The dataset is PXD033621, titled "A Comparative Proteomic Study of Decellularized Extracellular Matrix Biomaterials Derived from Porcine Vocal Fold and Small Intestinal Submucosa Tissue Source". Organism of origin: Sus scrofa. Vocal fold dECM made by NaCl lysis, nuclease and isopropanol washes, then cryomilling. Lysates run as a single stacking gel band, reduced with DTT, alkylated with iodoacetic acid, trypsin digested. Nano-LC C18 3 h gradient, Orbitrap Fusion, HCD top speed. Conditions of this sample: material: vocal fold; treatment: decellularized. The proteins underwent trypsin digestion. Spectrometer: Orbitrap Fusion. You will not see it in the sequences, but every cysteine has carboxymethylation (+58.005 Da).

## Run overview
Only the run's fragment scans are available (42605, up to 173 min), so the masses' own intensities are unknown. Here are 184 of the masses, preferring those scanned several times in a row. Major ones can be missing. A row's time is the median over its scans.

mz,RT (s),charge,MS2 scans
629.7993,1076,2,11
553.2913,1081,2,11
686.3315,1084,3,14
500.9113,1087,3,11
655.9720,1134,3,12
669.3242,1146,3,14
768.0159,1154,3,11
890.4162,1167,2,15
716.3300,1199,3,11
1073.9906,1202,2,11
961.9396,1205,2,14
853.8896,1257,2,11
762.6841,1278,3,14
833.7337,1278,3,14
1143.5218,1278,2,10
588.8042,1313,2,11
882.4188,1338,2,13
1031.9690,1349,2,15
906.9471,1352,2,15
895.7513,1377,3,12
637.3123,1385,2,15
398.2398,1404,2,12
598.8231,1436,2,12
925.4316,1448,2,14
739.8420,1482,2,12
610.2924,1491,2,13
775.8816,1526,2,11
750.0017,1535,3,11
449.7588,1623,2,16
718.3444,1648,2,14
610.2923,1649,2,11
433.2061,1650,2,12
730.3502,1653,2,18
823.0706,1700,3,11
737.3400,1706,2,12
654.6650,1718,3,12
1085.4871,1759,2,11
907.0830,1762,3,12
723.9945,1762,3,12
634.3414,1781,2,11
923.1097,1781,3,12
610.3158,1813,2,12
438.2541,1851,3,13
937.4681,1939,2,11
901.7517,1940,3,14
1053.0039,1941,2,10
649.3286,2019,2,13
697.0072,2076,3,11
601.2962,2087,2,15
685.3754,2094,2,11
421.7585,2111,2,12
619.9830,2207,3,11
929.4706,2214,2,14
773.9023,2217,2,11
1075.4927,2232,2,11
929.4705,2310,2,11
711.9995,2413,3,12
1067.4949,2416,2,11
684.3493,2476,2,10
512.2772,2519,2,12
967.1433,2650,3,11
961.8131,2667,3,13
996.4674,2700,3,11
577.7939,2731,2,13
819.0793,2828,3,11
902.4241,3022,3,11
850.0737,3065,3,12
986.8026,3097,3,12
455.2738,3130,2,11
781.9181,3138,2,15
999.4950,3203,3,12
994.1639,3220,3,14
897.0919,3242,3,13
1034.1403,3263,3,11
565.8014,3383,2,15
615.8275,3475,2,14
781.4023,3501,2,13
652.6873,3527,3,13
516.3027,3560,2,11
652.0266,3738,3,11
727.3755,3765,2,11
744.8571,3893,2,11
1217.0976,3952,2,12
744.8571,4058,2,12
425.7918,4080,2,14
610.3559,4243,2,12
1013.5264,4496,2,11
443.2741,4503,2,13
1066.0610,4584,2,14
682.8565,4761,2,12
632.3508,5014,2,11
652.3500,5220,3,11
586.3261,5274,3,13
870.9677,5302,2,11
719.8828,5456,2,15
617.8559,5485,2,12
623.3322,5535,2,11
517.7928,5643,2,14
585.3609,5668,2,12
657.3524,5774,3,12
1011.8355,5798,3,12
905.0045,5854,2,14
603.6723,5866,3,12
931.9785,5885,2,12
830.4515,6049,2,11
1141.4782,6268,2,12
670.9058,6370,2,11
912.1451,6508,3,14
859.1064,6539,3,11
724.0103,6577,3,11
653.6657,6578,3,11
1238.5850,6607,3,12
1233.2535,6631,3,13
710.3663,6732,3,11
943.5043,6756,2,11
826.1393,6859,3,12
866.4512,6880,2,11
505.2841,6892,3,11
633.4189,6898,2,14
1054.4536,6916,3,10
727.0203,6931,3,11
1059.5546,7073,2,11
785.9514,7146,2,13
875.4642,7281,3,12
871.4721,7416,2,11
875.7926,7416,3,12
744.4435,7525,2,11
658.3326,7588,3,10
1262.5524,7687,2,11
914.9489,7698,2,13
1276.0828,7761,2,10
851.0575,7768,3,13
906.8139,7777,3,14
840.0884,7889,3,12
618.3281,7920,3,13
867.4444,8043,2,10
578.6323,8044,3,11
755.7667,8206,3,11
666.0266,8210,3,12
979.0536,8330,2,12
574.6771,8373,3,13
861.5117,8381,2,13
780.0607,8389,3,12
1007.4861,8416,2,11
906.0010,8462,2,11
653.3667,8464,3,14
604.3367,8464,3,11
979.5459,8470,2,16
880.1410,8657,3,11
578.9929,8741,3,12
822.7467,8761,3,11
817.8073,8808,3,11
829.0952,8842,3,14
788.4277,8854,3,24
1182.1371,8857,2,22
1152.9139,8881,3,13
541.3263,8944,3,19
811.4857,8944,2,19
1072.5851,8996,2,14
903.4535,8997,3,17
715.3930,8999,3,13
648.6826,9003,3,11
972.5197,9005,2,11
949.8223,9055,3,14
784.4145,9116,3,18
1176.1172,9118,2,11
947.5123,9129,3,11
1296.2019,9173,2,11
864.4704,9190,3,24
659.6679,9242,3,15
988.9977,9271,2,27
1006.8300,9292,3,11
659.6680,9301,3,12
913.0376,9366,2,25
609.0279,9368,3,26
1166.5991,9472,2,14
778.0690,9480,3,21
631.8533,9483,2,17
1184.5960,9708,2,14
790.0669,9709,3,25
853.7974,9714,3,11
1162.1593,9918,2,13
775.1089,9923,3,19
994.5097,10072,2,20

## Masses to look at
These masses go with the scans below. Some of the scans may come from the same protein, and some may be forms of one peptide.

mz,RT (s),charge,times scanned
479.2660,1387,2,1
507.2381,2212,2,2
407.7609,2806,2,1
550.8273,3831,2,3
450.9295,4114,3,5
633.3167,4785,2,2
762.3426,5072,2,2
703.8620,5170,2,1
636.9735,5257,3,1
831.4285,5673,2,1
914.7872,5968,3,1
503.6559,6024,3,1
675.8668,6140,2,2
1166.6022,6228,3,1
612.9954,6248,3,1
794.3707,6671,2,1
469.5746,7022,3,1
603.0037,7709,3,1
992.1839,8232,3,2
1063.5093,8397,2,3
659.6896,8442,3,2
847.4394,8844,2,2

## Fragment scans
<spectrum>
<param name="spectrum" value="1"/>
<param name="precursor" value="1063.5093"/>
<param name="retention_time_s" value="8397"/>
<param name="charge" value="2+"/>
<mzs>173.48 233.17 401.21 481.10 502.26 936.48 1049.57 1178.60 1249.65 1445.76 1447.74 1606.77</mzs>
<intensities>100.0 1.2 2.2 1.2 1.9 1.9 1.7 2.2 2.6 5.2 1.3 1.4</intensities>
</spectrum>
Leading candidate: LFGDSCPVAELSSFLTPER 0.90
Source protein: alpha-mannosidase (MAN2C1, A0A8D1EYP5)
Matched peaks: [(233.17, "a2"), (401.21, "y3"), (502.26, "y4"), (936.48, "y8"), (1049.57, "y9"), (1178.60, "y10"), (1249.65, "y11"), (1445.76, "y13"), (1606.77, "y14")]

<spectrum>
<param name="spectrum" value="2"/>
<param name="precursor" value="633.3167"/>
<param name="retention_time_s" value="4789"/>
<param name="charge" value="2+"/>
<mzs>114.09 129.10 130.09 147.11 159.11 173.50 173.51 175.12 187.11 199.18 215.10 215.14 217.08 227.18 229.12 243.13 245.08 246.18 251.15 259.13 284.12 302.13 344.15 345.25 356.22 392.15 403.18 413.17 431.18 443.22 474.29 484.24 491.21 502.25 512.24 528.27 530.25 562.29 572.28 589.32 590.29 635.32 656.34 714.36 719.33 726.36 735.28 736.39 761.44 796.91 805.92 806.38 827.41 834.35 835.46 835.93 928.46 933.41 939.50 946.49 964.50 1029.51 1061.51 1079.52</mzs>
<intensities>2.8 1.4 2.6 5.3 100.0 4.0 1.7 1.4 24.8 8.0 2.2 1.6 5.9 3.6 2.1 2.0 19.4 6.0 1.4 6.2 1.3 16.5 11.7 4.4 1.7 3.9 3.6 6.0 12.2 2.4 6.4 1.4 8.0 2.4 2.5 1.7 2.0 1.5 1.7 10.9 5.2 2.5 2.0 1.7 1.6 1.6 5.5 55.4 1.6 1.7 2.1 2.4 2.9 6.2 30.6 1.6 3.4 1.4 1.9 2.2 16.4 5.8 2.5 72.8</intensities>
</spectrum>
Leading candidate: SVDEVFDEVVK 0.99
Source protein: UMP-CMP kinase (CMPK1, Q29561)
Matched peaks: [(129.10, "y1-H2O"), (130.09, "y1-NH3"), (147.11, "y1"), (159.11, "a2"), (187.11, "b2"), (215.10, "internal VD"), (217.08, "internal DE-CO"), (229.12, "internal EV"), (245.08, "internal DE"), (246.18, "y2"), (284.12, "b3-H2O"), (302.13, "b3"), (344.15, "internal VDE"), (345.25, "y3"), (392.15, "internal FDE"), (403.18, "a4"), (413.17, "b4-H2O"), (431.18, "b4"), (443.22, "internal VDEV"), (474.29, "y4"), (491.21, "internal DEVF"), (502.25, "a5"), (512.24, "b5-H2O"), (530.25, "b5"), (589.32, "y5"), (736.39, "y6"), (835.46, "y7"), (946.49, "y8-H2O"), (964.50, "y8"), (1061.51, "y9-H2O"), (1079.52, "y9")]
Apparently also in the isolation window: IIEIVDAITTTAQSHQR, charge 3, m/z 632.68; its peaks: y1 175.12, b2 227.18, b3 356.22, y6 726.36, y7 827.41, y8 928.46, y9 1029.51

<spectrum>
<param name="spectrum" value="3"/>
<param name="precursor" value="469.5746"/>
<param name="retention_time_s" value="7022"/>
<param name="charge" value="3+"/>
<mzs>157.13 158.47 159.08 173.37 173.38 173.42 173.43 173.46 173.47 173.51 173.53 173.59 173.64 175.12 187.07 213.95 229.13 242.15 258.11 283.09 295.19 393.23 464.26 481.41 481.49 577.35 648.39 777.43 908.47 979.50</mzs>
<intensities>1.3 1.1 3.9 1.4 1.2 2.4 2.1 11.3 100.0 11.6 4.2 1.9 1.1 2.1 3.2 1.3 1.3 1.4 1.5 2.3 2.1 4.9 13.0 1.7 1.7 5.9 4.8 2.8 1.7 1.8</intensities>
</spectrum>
Leading candidate: DAAGIAMEAIAFAR 0.99
Source protein: Signal recognition particle receptor subunit alpha (SRPRA, A0A8D0ZQA8)
Matched peaks: [(159.08, "a2"), (175.12, "y1"), (187.07, "b2"), (229.13, "y2-NH3"), (242.15, "internal AGI"), (258.11, "b3"), (393.23, "y3"), (464.26, "y4"), (577.35, "y5"), (648.39, "y6"), (777.43, "y7"), (908.47, "y8"), (979.50, "y9")]

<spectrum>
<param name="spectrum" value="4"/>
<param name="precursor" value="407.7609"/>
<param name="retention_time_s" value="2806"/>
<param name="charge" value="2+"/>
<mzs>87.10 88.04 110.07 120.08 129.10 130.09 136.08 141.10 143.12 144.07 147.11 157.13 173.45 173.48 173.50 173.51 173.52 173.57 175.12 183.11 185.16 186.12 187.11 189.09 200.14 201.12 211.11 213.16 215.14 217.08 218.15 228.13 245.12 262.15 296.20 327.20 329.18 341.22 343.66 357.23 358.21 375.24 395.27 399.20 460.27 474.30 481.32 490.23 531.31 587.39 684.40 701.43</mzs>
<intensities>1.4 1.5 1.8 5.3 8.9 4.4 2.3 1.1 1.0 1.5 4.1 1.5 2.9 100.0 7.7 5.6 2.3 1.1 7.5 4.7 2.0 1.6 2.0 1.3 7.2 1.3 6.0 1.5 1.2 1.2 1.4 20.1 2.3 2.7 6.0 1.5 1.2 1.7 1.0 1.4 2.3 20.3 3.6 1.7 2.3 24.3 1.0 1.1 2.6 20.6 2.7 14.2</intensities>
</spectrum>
Leading candidate: INIVLSR 0.99
Source protein: Dihydrofolate reductase (DHFR, P00377)
Matched peaks: [(175.12, "y1"), (183.11, "internal LS-H2O"), (185.16, "internal IV-CO"), (200.14, "a2"), (201.12, "internal LS"), (211.11, "b2-NH3"), (213.16, "internal IV"), (228.13, "b2"), (245.12, "y2-NH3"), (262.15, "y2"), (327.20, "internal NIV"), (341.22, "b3"), (357.23, "y3-H2O"), (358.21, "y3-NH3"), (375.24, "y3"), (474.30, "y4"), (587.39, "y5"), (684.40, "y6-NH3"), (701.43, "y6")]

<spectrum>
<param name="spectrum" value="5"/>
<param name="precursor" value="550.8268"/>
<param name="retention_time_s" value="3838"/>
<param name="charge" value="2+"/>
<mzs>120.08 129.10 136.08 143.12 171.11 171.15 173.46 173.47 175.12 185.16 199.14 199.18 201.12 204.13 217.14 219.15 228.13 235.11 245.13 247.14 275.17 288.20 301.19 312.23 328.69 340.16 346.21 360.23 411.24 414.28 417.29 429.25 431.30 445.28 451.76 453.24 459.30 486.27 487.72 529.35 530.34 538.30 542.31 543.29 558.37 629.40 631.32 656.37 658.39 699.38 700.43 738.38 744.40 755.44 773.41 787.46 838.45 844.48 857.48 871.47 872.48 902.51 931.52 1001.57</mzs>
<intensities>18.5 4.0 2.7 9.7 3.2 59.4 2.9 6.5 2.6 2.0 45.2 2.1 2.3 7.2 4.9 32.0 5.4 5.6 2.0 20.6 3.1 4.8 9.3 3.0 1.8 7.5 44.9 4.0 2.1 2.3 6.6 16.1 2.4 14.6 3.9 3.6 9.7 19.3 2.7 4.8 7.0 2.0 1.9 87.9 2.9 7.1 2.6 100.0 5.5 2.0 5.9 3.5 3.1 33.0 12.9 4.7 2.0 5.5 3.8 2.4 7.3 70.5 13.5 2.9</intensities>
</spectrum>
Leading candidate: VVFVLGGPGAGK 0.99
Source protein: UMP-CMP kinase (CMPK1, Q29561)
Matched peaks: [(120.08, "immonium F"), (129.10, "y1-H2O"), (143.12, "internal LG-CO"), (171.11, "internal LG"), (171.15, "a2"), (199.14, "b2"), (204.13, "y2"), (219.15, "internal VF-CO"), (247.14, "internal VF"), (275.17, "y3"), (328.69, "y8²⁺"), (346.21, "b3"), (360.23, "internal FVL"), (417.29, "a4"), (429.25, "y5"), (445.28, "b4"), (451.76, "y10²⁺"), (459.30, "internal VFVL"), (486.27, "y6"), (542.31, "p-NH3²⁺"), (543.29, "y7"), (558.37, "b5"), (656.37, "y8"), (755.44, "y9"), (902.51, "y10"), (1001.57, "y11")]
Apparently also in the isolation window: GGIVDEGALLR, charge 2, m/z 550.31; its peaks: y1 175.12, b3 228.13, y2 288.20, y5 529.35, y6 658.39, y7 773.41

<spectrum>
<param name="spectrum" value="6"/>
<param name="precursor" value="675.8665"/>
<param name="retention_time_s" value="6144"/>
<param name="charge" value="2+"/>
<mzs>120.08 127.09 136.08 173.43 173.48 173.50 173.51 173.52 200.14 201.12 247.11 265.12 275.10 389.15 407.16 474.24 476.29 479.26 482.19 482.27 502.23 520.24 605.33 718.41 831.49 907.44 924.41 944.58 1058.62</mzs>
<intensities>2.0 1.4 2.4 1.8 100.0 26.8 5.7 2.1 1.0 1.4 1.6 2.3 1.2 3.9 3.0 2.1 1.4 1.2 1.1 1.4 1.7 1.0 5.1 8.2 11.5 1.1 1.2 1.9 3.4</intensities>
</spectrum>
Leading candidate: EYNILLETLSR 0.99
Source protein: LDL receptor related protein associated protein 1 (A0A8D0T9E3)
Matched peaks: [(136.08, "immonium Y"), (265.12, "a2"), (275.10, "b2-H2O"), (389.15, "b3-H2O"), (407.16, "b3"), (476.29, "y4"), (502.23, "b4-H2O"), (520.24, "b4"), (605.33, "y5"), (718.41, "y6"), (831.49, "y7"), (944.58, "y8"), (1058.62, "y9")]

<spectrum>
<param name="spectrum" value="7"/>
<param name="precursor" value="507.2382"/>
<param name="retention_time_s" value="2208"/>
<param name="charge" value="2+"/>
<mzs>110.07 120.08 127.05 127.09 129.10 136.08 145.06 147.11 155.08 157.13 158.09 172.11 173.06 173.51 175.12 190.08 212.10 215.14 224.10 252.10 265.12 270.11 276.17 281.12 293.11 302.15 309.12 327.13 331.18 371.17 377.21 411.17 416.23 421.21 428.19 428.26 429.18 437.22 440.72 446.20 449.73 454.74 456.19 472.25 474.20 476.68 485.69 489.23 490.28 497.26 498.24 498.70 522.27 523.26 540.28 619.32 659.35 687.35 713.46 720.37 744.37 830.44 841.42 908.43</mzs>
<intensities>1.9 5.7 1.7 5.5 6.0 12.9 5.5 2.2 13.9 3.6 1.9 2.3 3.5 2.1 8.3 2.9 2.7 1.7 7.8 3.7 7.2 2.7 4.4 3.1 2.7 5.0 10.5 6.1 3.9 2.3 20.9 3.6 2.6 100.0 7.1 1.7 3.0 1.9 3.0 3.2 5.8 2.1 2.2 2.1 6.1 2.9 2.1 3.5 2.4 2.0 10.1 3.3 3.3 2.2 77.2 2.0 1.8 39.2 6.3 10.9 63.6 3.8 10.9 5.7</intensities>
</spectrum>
Leading candidate: DGPGFYTTR 0.99
Source protein: Trifunctional enzyme subunit alpha, mitochondrial (HADHA, Q29554)
Matched peaks: [(120.08, "immonium F"), (127.09, "internal GP-CO"), (136.08, "immonium Y"), (145.06, "a2"), (155.08, "internal GP"), (158.09, "y1-NH3"), (173.06, "b2"), (175.12, "y1"), (212.10, "internal GPG"), (252.10, "b3-H2O"), (265.12, "internal YT"), (270.11, "b3"), (276.17, "y2"), (302.15, "internal PGF"), (309.12, "b4-H2O"), (327.13, "b4"), (377.21, "y3"), (421.21, "y7²⁺"), (440.72, "y8-H2O²⁺"), (446.20, "a5"), (449.73, "y8²⁺"), (456.19, "b5-H2O"), (474.20, "b5"), (498.24, "p-H2O²⁺"), (522.27, "y4-H2O"), (540.28, "y4"), (687.35, "y5"), (744.37, "y6"), (841.42, "y7")]

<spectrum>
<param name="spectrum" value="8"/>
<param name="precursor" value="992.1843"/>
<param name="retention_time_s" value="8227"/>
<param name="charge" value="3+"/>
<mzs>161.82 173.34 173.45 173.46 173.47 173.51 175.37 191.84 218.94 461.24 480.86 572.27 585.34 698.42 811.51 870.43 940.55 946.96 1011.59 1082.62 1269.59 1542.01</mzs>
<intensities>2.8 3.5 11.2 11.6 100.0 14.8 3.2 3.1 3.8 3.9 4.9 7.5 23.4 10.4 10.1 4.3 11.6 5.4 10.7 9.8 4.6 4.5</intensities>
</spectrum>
Leading candidate: GLSQADPSLDPTSPAVENLAAEILPAELR 0.90
Source protein: Hook microtubule tethering protein 2 (HOOK2, A0A287BM99)
Matched peaks: [(572.27, "b6"), (585.34, "y5"), (698.42, "y6"), (811.51, "y7"), (940.55, "y8"), (1011.59, "y9"), (1082.62, "y10"), (1269.59, "b13")]

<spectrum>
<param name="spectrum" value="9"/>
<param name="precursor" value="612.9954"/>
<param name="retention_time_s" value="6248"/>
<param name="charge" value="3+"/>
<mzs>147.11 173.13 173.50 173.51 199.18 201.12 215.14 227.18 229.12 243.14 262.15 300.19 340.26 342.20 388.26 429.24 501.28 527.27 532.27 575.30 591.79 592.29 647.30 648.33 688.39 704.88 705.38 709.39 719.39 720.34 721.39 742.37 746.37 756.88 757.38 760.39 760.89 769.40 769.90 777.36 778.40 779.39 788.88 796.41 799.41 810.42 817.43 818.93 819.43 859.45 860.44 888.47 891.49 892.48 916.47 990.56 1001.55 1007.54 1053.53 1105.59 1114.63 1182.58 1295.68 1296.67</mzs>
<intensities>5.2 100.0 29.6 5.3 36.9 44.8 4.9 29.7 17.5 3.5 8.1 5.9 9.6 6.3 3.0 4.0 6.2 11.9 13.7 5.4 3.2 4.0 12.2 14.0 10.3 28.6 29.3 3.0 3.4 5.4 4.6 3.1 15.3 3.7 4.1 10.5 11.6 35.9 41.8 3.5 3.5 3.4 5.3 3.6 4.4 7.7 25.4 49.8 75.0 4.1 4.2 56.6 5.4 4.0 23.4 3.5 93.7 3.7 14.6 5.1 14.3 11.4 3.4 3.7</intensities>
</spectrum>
Leading candidate: SLVEIIEHGLVDEQQK 0.99
Source protein: Splicing factor 3B subunit 1 (SF3B1, A0A8D0RX55)
Matched peaks: [(147.11, "y1"), (173.13, "a2"), (199.18, "internal II-CO"), (201.12, "b2"), (215.14, "internal EI-CO"), (227.18, "internal II"), (229.12, "internal VE"), (243.14, "internal EI"), (300.19, "b3"), (342.20, "internal LVE"), (429.24, "b4"), (527.27, "y9²⁺"), (532.27, "y4"), (591.79, "y10²⁺"), (592.29, "y10²⁺ M+1"), (647.30, "y5"), (648.33, "y11²⁺"), (704.88, "y12²⁺"), (705.38, "y12²⁺ M+1"), (746.37, "y6"), (760.39, "y13-H2O²⁺"), (760.89, "y13-H2O²⁺ M+1"), (769.40, "y13²⁺"), (769.90, "y13²⁺ M+1"), (810.42, "y14-NH3²⁺"), (818.93, "y14²⁺"), (819.43, "y14²⁺ M+1"), (859.45, "y7"), (860.44, "y7 M+1"), (916.47, "y8"), (1053.53, "y9"), (1182.58, "y10")]

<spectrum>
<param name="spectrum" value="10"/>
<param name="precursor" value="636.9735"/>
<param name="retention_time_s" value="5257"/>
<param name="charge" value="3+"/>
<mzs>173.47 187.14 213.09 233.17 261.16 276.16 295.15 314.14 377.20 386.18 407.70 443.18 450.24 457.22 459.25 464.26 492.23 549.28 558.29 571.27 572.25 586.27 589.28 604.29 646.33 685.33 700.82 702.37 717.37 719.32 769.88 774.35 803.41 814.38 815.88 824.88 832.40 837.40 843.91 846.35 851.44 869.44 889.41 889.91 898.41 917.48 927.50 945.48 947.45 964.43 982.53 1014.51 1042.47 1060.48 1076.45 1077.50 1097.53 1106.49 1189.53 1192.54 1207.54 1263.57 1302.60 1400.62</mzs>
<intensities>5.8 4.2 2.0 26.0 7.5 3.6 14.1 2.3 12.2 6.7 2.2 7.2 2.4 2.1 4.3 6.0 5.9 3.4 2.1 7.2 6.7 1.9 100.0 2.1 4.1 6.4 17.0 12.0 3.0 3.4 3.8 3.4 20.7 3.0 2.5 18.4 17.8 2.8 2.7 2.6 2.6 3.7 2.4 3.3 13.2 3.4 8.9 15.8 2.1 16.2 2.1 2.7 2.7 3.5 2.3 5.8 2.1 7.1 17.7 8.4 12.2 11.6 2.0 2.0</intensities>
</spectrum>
Leading candidate: LFTFHADICTLPDTEK 0.99
Source protein: Albumin (ALB, P02769, Bos taurus), a common contaminant
Matched peaks: [(213.09, "internal PD"), (233.17, "a2"), (261.16, "b2"), (276.16, "y2"), (295.15, "y5²⁺"), (314.14, "internal PDT"), (377.20, "y3"), (386.18, "internal TFH"), (407.70, "b7-H2O²⁺"), (443.18, "internal PDTE"), (457.22, "internal TFHA"), (492.23, "y4"), (571.27, "y5-H2O"), (572.25, "y5-NH3"), (589.28, "y5"), (646.33, "b5"), (685.33, "y6-NH3"), (700.82, "y12²⁺"), (702.37, "y6"), (717.37, "b6"), (774.35, "y13²⁺"), (803.41, "y7"), (814.38, "b7-H2O"), (815.88, "y14-H2O²⁺"), (824.88, "y14²⁺"), (832.40, "b7"), (889.41, "y15-H2O²⁺"), (889.91, "y15-NH3²⁺"), (898.41, "y15²⁺"), (917.48, "a8"), (945.48, "b8"), (964.43, "y8"), (1060.48, "y9-NH3"), (1077.50, "y9"), (1106.49, "b9"), (1189.53, "b10-H2O"), (1192.54, "y10"), (1207.54, "b10"), (1263.57, "y11")]

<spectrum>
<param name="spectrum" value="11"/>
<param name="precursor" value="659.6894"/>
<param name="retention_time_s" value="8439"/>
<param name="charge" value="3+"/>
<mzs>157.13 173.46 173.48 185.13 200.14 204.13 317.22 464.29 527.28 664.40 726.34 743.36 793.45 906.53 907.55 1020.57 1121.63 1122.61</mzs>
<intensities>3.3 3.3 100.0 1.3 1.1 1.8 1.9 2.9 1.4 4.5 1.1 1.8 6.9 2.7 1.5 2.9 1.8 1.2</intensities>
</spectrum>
Leading candidate: AIENVDTLTNLESLFLGK 0.99
Source protein: Protein phosphatase 1 regulatory subunit 7 (A0A8D1WKB8)
Matched peaks: [(157.13, "a2"), (185.13, "b2"), (204.13, "y2"), (317.22, "y3"), (464.29, "y4"), (527.28, "b5"), (664.40, "y6"), (726.34, "b7-NH3"), (743.36, "b7"), (793.45, "y7"), (906.53, "y8"), (1020.57, "y9"), (1121.63, "y10")]

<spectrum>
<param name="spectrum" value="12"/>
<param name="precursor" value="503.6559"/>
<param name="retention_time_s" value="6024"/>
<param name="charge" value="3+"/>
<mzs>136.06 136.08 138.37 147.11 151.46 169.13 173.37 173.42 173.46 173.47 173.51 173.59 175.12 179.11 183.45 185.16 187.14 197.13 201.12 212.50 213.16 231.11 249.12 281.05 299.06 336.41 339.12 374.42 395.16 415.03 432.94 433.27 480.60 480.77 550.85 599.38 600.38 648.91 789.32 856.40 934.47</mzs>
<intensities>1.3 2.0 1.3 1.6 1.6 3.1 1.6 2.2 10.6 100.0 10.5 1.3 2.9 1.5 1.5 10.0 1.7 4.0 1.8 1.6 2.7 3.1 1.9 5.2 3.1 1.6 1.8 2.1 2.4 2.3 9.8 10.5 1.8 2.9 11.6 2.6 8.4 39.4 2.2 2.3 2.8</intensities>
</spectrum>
Leading candidate: IVPVEITISLLRR 0.90
Source protein: UMP-CMP kinase (CMPK1, Q29561)
Matched peaks: [(175.12, "y1"), (185.16, "a2"), (213.16, "b2"), (432.94, "y11³⁺"), (433.27, "y11³⁺ M+1"), (550.85, "y9²⁺"), (600.38, "y10²⁺"), (648.91, "y11²⁺")]

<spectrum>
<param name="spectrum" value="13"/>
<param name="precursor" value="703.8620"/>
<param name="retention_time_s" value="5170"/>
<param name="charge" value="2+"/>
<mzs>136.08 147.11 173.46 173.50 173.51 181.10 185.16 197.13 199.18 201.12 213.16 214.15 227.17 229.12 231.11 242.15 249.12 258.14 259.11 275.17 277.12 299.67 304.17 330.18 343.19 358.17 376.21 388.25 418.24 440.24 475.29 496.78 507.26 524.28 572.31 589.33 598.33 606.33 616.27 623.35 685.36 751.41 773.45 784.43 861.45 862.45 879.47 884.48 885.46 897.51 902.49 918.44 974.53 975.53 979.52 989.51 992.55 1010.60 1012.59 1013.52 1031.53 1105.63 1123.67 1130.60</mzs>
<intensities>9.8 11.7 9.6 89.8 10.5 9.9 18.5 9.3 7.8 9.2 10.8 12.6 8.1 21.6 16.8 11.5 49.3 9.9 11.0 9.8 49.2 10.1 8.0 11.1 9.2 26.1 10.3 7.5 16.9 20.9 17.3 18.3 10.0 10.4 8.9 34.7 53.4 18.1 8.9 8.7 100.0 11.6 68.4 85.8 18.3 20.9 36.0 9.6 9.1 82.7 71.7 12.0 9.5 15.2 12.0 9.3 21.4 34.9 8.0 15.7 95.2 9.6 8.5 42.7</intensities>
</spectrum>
Leading candidate: EFVEEALNSLQK 0.99
Source protein: ADP-ribose pyrophosphatase, mitochondrial (A0A480VYA5)
Matched peaks: [(147.11, "y1"), (249.12, "a2"), (258.14, "y2-NH3"), (259.11, "b2-H2O"), (275.17, "y2"), (277.12, "b2"), (358.17, "b3-H2O"), (388.25, "y3"), (475.29, "y4"), (572.31, "y5-NH3"), (589.33, "y5"), (773.45, "y7"), (884.48, "y8-H2O"), (885.46, "y8-NH3"), (902.49, "y8"), (1013.52, "y9-H2O"), (1031.53, "y9"), (1130.60, "y10")]

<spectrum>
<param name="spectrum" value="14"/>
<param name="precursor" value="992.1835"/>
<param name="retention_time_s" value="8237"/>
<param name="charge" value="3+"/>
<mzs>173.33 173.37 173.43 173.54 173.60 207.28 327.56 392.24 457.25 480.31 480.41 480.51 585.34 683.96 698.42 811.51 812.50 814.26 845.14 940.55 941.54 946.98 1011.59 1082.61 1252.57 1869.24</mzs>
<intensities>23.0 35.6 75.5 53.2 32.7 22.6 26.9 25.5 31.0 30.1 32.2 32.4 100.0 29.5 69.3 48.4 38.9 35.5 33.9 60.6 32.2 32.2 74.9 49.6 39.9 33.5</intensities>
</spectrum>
The same precursor as scan 8 and at about the same time. The peaks in common include scan 8's y5, y6, y7, y8, y9 and y10.
Leading candidate: GLSQADPSLDPTSPAVENLAAEILPAELR 0.90
Source protein: Hook microtubule tethering protein 2 (HOOK2, A0A287BM99)
Matched peaks: [(457.25, "b5"), (585.34, "y5"), (698.42, "y6"), (811.51, "y7"), (940.55, "y8"), (1011.59, "y9"), (1082.61, "y10"), (1252.57, "b13-NH3")]

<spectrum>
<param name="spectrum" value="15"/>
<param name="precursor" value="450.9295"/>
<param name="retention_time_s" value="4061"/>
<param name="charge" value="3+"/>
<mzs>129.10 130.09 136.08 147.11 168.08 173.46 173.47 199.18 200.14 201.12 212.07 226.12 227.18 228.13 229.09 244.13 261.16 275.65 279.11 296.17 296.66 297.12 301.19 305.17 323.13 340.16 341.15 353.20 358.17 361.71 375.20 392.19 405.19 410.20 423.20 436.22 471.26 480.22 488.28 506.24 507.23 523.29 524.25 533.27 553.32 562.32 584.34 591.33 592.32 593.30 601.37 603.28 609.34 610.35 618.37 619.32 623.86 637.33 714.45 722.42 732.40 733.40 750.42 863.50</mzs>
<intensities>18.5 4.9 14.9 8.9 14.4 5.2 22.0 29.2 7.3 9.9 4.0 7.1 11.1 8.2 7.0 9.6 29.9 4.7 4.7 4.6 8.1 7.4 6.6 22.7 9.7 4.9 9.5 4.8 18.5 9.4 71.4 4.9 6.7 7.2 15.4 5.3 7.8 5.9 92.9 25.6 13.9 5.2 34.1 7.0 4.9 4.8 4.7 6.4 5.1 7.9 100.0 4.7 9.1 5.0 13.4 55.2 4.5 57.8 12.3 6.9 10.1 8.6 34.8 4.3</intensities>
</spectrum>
Leading candidate: HDVLATLLNNLK 0.75 / HDVALTLLNNLK 0.10
Source protein: Splicing factor 3B subunit 1 (SF3B1, A0A8D0RX55), if the peptide is right
Matched peaks under the best match: [(129.10, "y1-H2O"), (130.09, "y1-NH3"), (147.11, "y1"), (199.18, "internal LL-CO"), (200.14, "internal LN-CO"), (227.18, "internal LL"), (228.13, "internal LN"), (229.09, "internal NN"), (301.19, "y5²⁺"), (471.26, "y4-NH3"), (488.28, "y4"), (584.34, "y5-NH3"), (601.37, "y5"), (609.34, "a6"), (619.32, "b6-H2O"), (637.33, "b6"), (714.45, "y6"), (722.42, "a7"), (732.40, "b7-H2O"), (750.42, "b7"), (863.50, "b8")]

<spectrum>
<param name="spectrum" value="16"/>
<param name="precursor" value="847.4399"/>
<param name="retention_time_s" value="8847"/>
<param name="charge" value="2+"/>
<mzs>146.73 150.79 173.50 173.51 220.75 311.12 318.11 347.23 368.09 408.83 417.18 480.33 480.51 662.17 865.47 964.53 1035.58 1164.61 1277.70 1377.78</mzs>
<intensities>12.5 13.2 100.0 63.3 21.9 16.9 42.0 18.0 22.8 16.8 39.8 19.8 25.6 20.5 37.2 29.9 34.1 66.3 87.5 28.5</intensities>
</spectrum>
Leading candidate: ADMVIEAVFEELSLK 0.99
Source protein: Trifunctional enzyme subunit alpha, mitochondrial (HADHA, Q29554)
Matched peaks: [(318.11, "b3"), (347.23, "y3"), (417.18, "b4"), (865.47, "y7"), (964.53, "y8"), (1035.58, "y9"), (1164.61, "y10"), (1277.70, "y11")]

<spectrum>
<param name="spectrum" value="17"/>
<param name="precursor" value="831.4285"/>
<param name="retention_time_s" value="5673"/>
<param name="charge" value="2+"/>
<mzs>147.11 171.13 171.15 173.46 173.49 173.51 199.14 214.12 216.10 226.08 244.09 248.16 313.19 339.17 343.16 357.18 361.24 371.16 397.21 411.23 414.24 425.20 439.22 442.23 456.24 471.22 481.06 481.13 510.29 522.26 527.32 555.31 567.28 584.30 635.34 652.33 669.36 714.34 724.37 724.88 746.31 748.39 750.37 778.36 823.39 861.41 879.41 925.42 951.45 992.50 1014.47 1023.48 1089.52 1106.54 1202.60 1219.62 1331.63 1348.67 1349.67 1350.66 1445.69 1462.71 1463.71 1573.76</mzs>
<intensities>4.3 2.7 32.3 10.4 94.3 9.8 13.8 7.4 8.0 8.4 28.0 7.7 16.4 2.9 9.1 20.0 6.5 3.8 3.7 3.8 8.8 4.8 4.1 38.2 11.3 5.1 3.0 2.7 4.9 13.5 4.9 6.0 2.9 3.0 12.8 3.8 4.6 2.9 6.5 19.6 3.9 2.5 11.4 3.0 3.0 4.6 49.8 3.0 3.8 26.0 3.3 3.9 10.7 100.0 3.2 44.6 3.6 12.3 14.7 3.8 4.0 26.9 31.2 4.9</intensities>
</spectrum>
Leading candidate: VVNEINIEDLCLTK at M+1 0.90
Source protein: CDGSH iron-sulfur domain-containing protein 2 (CISD2, F1S108)
Matched peaks: [(147.11, "y1"), (171.15, "a2"), (199.14, "b2"), (214.12, "internal VN"), (216.10, "internal NE-CO"), (226.08, "internal NE-H2O"), (244.09, "internal NE"), (248.16, "y2"), (313.19, "b3"), (339.17, "internal NEI-H2O"), (343.16, "internal VNE"), (357.18, "internal NEI"), (361.24, "y3"), (414.24, "a4"), (425.20, "b4-NH3"), (442.23, "b4"), (456.24, "internal VNEI"), (471.22, "internal NEIN"), (522.26, "y4"), (527.32, "a5"), (555.31, "b5"), (635.34, "y5"), (652.33, "b6-NH3"), (669.36, "b6"), (750.37, "y6"), (861.41, "y7-H2O"), (879.41, "y7"), (992.50, "y8"), (1089.52, "y9-NH3"), (1106.54, "y9"), (1202.60, "y10-NH3"), (1219.62, "y10"), (1331.63, "y11-NH3"), (1348.67, "y11"), (1349.67, "y11 M+1"), (1445.69, "y12-NH3"), (1462.71, "y12"), (1463.71, "y12 M+1")]

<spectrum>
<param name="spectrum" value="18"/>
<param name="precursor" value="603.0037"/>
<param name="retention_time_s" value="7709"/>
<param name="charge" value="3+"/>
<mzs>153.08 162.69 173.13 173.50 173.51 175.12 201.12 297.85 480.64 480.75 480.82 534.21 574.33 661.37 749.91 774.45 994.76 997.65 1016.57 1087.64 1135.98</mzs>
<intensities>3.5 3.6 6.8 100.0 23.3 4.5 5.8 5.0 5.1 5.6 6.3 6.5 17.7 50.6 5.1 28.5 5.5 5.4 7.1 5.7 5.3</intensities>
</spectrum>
Leading candidate: VTSTAFLAELLSSNVVR 0.90
Source protein: Maestro heat like repeat family member 1 (A0A4X1UPW3)
Matched peaks: [(173.13, "a2"), (175.12, "y1"), (201.12, "b2"), (574.33, "y5"), (661.37, "y6"), (774.45, "y7"), (1016.57, "y9")]

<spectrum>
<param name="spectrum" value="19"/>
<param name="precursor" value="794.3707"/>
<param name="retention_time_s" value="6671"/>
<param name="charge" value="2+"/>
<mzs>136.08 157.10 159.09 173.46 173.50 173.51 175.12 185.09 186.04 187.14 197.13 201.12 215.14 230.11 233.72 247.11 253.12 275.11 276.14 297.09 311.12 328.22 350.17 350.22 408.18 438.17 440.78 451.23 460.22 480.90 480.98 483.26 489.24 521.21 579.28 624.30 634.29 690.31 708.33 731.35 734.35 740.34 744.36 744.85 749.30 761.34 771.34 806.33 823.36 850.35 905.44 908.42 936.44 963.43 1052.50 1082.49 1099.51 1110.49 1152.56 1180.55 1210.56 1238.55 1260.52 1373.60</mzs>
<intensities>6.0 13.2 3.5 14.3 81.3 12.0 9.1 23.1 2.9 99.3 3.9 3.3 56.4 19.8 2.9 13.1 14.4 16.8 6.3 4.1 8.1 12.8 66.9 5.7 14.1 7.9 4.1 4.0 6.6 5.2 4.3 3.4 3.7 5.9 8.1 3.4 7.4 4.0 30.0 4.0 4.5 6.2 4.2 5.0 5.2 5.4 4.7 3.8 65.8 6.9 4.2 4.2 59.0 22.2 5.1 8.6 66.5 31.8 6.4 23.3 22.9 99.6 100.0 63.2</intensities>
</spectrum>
Leading candidate: TIICYIDEQFER 0.99
Source protein: Septin-2 (SEPTIN2, A0A287BJ05)
Matched peaks: [(136.08, "immonium Y"), (175.12, "y1"), (187.14, "a2"), (197.13, "b2-H2O"), (215.14, "b2"), (247.11, "internal IC-CO"), (275.11, "internal IC"), (276.14, "internal QF"), (328.22, "b3"), (438.17, "internal ICY"), (451.23, "y3"), (489.24, "b4"), (579.28, "y4"), (634.29, "b5-H2O"), (708.33, "y5"), (806.33, "y6-NH3"), (823.36, "y6"), (936.44, "y7"), (1099.51, "y8"), (1260.52, "y9"), (1373.60, "y10")]

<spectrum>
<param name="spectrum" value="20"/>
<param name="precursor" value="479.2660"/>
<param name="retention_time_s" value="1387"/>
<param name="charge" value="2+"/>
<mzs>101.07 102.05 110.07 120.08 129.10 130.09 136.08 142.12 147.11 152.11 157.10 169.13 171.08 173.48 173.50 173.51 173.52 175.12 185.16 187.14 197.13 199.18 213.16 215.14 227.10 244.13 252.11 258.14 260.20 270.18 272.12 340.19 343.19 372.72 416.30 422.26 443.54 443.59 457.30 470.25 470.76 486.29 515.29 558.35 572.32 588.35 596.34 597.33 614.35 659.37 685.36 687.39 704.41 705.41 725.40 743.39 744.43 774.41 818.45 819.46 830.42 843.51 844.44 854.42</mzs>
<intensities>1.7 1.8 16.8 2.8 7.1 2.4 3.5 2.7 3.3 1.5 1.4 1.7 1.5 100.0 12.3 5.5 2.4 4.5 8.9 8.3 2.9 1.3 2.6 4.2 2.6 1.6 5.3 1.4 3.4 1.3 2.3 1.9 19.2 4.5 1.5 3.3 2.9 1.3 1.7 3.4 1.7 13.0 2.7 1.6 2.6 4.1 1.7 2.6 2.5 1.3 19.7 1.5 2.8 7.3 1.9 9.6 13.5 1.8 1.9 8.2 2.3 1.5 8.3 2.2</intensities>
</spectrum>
Leading candidate: LTEQPELK 0.99
Source protein: Dihydrofolate reductase (DHFR, P00377)
Matched peaks: [(101.07, "immonium Q"), (102.05, "immonium E"), (129.10, "y1-H2O"), (130.09, "y1-NH3"), (147.11, "y1"), (187.14, "a2"), (197.13, "b2-H2O"), (215.14, "b2"), (260.20, "y2"), (470.76, "p-NH3²⁺"), (486.29, "y4"), (596.34, "y5-H2O"), (597.33, "y5-NH3"), (614.35, "y5"), (725.40, "y6-H2O"), (743.39, "y6"), (844.44, "y7")]

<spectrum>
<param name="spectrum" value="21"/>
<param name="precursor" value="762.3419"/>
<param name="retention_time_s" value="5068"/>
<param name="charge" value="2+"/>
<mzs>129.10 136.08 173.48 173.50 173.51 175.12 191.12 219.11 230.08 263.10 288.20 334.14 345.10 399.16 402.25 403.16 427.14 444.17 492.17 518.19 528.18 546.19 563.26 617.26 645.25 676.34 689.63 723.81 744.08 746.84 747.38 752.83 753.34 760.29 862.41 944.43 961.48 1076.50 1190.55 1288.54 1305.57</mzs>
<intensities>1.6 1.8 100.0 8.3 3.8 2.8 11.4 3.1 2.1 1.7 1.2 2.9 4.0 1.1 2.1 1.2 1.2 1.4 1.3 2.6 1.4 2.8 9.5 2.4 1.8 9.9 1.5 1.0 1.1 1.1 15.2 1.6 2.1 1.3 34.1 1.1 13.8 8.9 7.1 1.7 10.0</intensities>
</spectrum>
Leading candidate: AFDNDVDALCNLR 0.99
Source protein: Propionyl-CoA carboxylase beta chain, mitochondrial (PCCB, P79384)
Matched peaks: [(175.12, "y1"), (191.12, "a2"), (219.11, "b2"), (230.08, "internal DN"), (263.10, "internal FD"), (288.20, "y2"), (334.14, "b3"), (345.10, "internal DND"), (402.25, "y3"), (444.17, "internal DNDV"), (492.17, "internal FDND"), (546.19, "b5-NH3"), (563.26, "y4"), (645.25, "b6-NH3"), (676.34, "y5"), (747.38, "y6"), (753.34, "p-H2O²⁺"), (862.41, "y7"), (961.48, "y8"), (1076.50, "y9"), (1190.55, "y10"), (1288.54, "y11-NH3"), (1305.57, "y11")]

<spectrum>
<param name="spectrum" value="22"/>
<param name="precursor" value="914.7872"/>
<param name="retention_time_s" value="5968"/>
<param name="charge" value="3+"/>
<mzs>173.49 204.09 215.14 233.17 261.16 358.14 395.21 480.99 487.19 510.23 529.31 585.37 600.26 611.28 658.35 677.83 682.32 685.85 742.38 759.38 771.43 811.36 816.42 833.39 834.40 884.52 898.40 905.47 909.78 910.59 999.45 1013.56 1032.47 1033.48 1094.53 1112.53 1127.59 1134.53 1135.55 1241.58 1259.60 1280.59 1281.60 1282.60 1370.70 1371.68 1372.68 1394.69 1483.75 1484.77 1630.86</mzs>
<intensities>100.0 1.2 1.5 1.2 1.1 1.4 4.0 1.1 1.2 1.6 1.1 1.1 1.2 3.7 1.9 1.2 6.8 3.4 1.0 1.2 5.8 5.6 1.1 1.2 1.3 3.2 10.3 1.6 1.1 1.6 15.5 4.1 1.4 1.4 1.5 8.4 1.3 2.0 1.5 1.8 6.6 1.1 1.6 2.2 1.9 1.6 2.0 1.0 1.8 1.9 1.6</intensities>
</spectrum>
Leading candidate: KLSEAEILENQDLFLTSEATDYGR 0.99
Source protein: Reticulocalbin-2 (RCN2, A0A4X1TWE4)
Matched peaks: [(215.14, "internal LT"), (233.17, "internal LF-CO"), (261.16, "internal LF"), (358.14, "internal NQD"), (395.21, "y3"), (529.31, "b5"), (611.28, "y5"), (658.35, "b6"), (682.32, "y6"), (685.85, "b12²⁺"), (771.43, "b7"), (811.36, "y7"), (834.40, "y22³⁺"), (884.52, "b8"), (898.40, "y8"), (999.45, "y9"), (1013.56, "b9"), (1094.53, "y10-H2O"), (1112.53, "y10"), (1241.58, "y11-H2O"), (1259.60, "y11"), (1370.70, "b12"), (1372.68, "y12"), (1630.86, "b14")]

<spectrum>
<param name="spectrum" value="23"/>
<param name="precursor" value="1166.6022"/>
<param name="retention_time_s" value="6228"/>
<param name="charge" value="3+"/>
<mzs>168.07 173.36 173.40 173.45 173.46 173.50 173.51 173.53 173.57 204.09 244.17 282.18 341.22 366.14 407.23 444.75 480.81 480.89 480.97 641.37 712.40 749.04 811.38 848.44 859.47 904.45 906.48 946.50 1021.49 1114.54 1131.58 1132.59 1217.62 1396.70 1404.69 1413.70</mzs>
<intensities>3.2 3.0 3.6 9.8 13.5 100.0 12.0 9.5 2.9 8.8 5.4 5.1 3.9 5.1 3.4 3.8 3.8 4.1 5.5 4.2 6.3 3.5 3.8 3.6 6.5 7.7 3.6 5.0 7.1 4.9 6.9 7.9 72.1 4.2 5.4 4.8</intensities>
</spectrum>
Leading candidate: VIQAQTAFSANPANPAILSEASVPVSQDGNLYPK 0.90
Source protein: Syndecan binding protein (SDCBP, A0A8D1PT18)
Matched peaks: [(244.17, "y2"), (282.18, "internal PAI"), (341.22, "b3"), (407.23, "y3"), (641.37, "b6"), (712.40, "b7"), (859.47, "b8"), (946.50, "b9"), (1021.49, "y9"), (1114.54, "b11-NH3"), (1131.58, "b11"), (1132.59, "b11 M+1"), (1217.62, "y11"), (1396.70, "b14-NH3"), (1413.70, "b14")]

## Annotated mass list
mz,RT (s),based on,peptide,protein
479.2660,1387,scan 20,LTEQPELK,DHFR
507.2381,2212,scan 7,DGPGFYTTR,HADHA
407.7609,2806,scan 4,INIVLSR,DHFR
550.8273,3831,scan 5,VVFVLGGPGAGK,CMPK1
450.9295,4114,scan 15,HDVLATLLNNLK (uncertain),"SF3B1, if the peptide is right"
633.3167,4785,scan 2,SVDEVFDEVVK,CMPK1
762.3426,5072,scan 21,AFDNDVDALCNLR,PCCB
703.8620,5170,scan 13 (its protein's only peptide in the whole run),EFVEEALNSLQK,"ADP-ribose pyrophosphatase, mitochondrial (A0A480VYA5) (rests on one peptide)"
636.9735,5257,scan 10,LFTFHADICTLPDTEK,"ALB of Bos taurus, a contaminant"
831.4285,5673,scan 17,VVNEINIEDLCLTK at M+1,CISD2
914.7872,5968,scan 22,KLSEAEILENQDLFLTSEATDYGR,RCN2
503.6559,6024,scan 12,IVPVEITISLLRR,CMPK1
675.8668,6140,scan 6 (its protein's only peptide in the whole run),EYNILLETLSR,LDL receptor related protein associated protein 1 (A0A8D0T9E3) (rests on one peptide)
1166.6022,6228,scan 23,VIQAQTAFSANPANPAILSEASVPVSQDGNLYPK,SDCBP
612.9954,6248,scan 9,SLVEIIEHGLVDEQQK,SF3B1
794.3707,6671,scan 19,TIICYIDEQFER,SEPTIN2
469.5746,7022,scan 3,DAAGIAMEAIAFAR,SRPRA
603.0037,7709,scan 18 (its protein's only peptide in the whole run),VTSTAFLAELLSSNVVR,Maestro heat like repeat family member 1 (A0A4X1UPW3) (rests on one peptide)
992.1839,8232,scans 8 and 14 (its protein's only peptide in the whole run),GLSQADPSLDPTSPAVENLAAEILPAELR,HOOK2 (rests on one peptide)
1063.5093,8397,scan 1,LFGDSCPVAELSSFLTPER,MAN2C1
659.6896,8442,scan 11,AIENVDTLTNLESLFLGK,Protein phosphatase 1 regulatory subunit 7 (A0A8D1WKB8)
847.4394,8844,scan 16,ADMVIEAVFEELSLK,HADHA

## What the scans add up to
- Scans 2, 5 and 12: 3 peptides of UMP-CMP kinase (CMPK1, Q29561). These scans cover residues 5-16, 62-74 and 180-190 of its 196 residues.
- Scans 4 and 20: 2 peptides of Dihydrofolate reductase (DHFR, P00377). These scans cover residues 71-77 and 99-106 of its 186 residues.
- Scans 7 and 16: 2 peptides of Trifunctional enzyme subunit alpha, mitochondrial (HADHA, Q29554). These scans cover residues 441-455 and 541-549 of its 763 residues.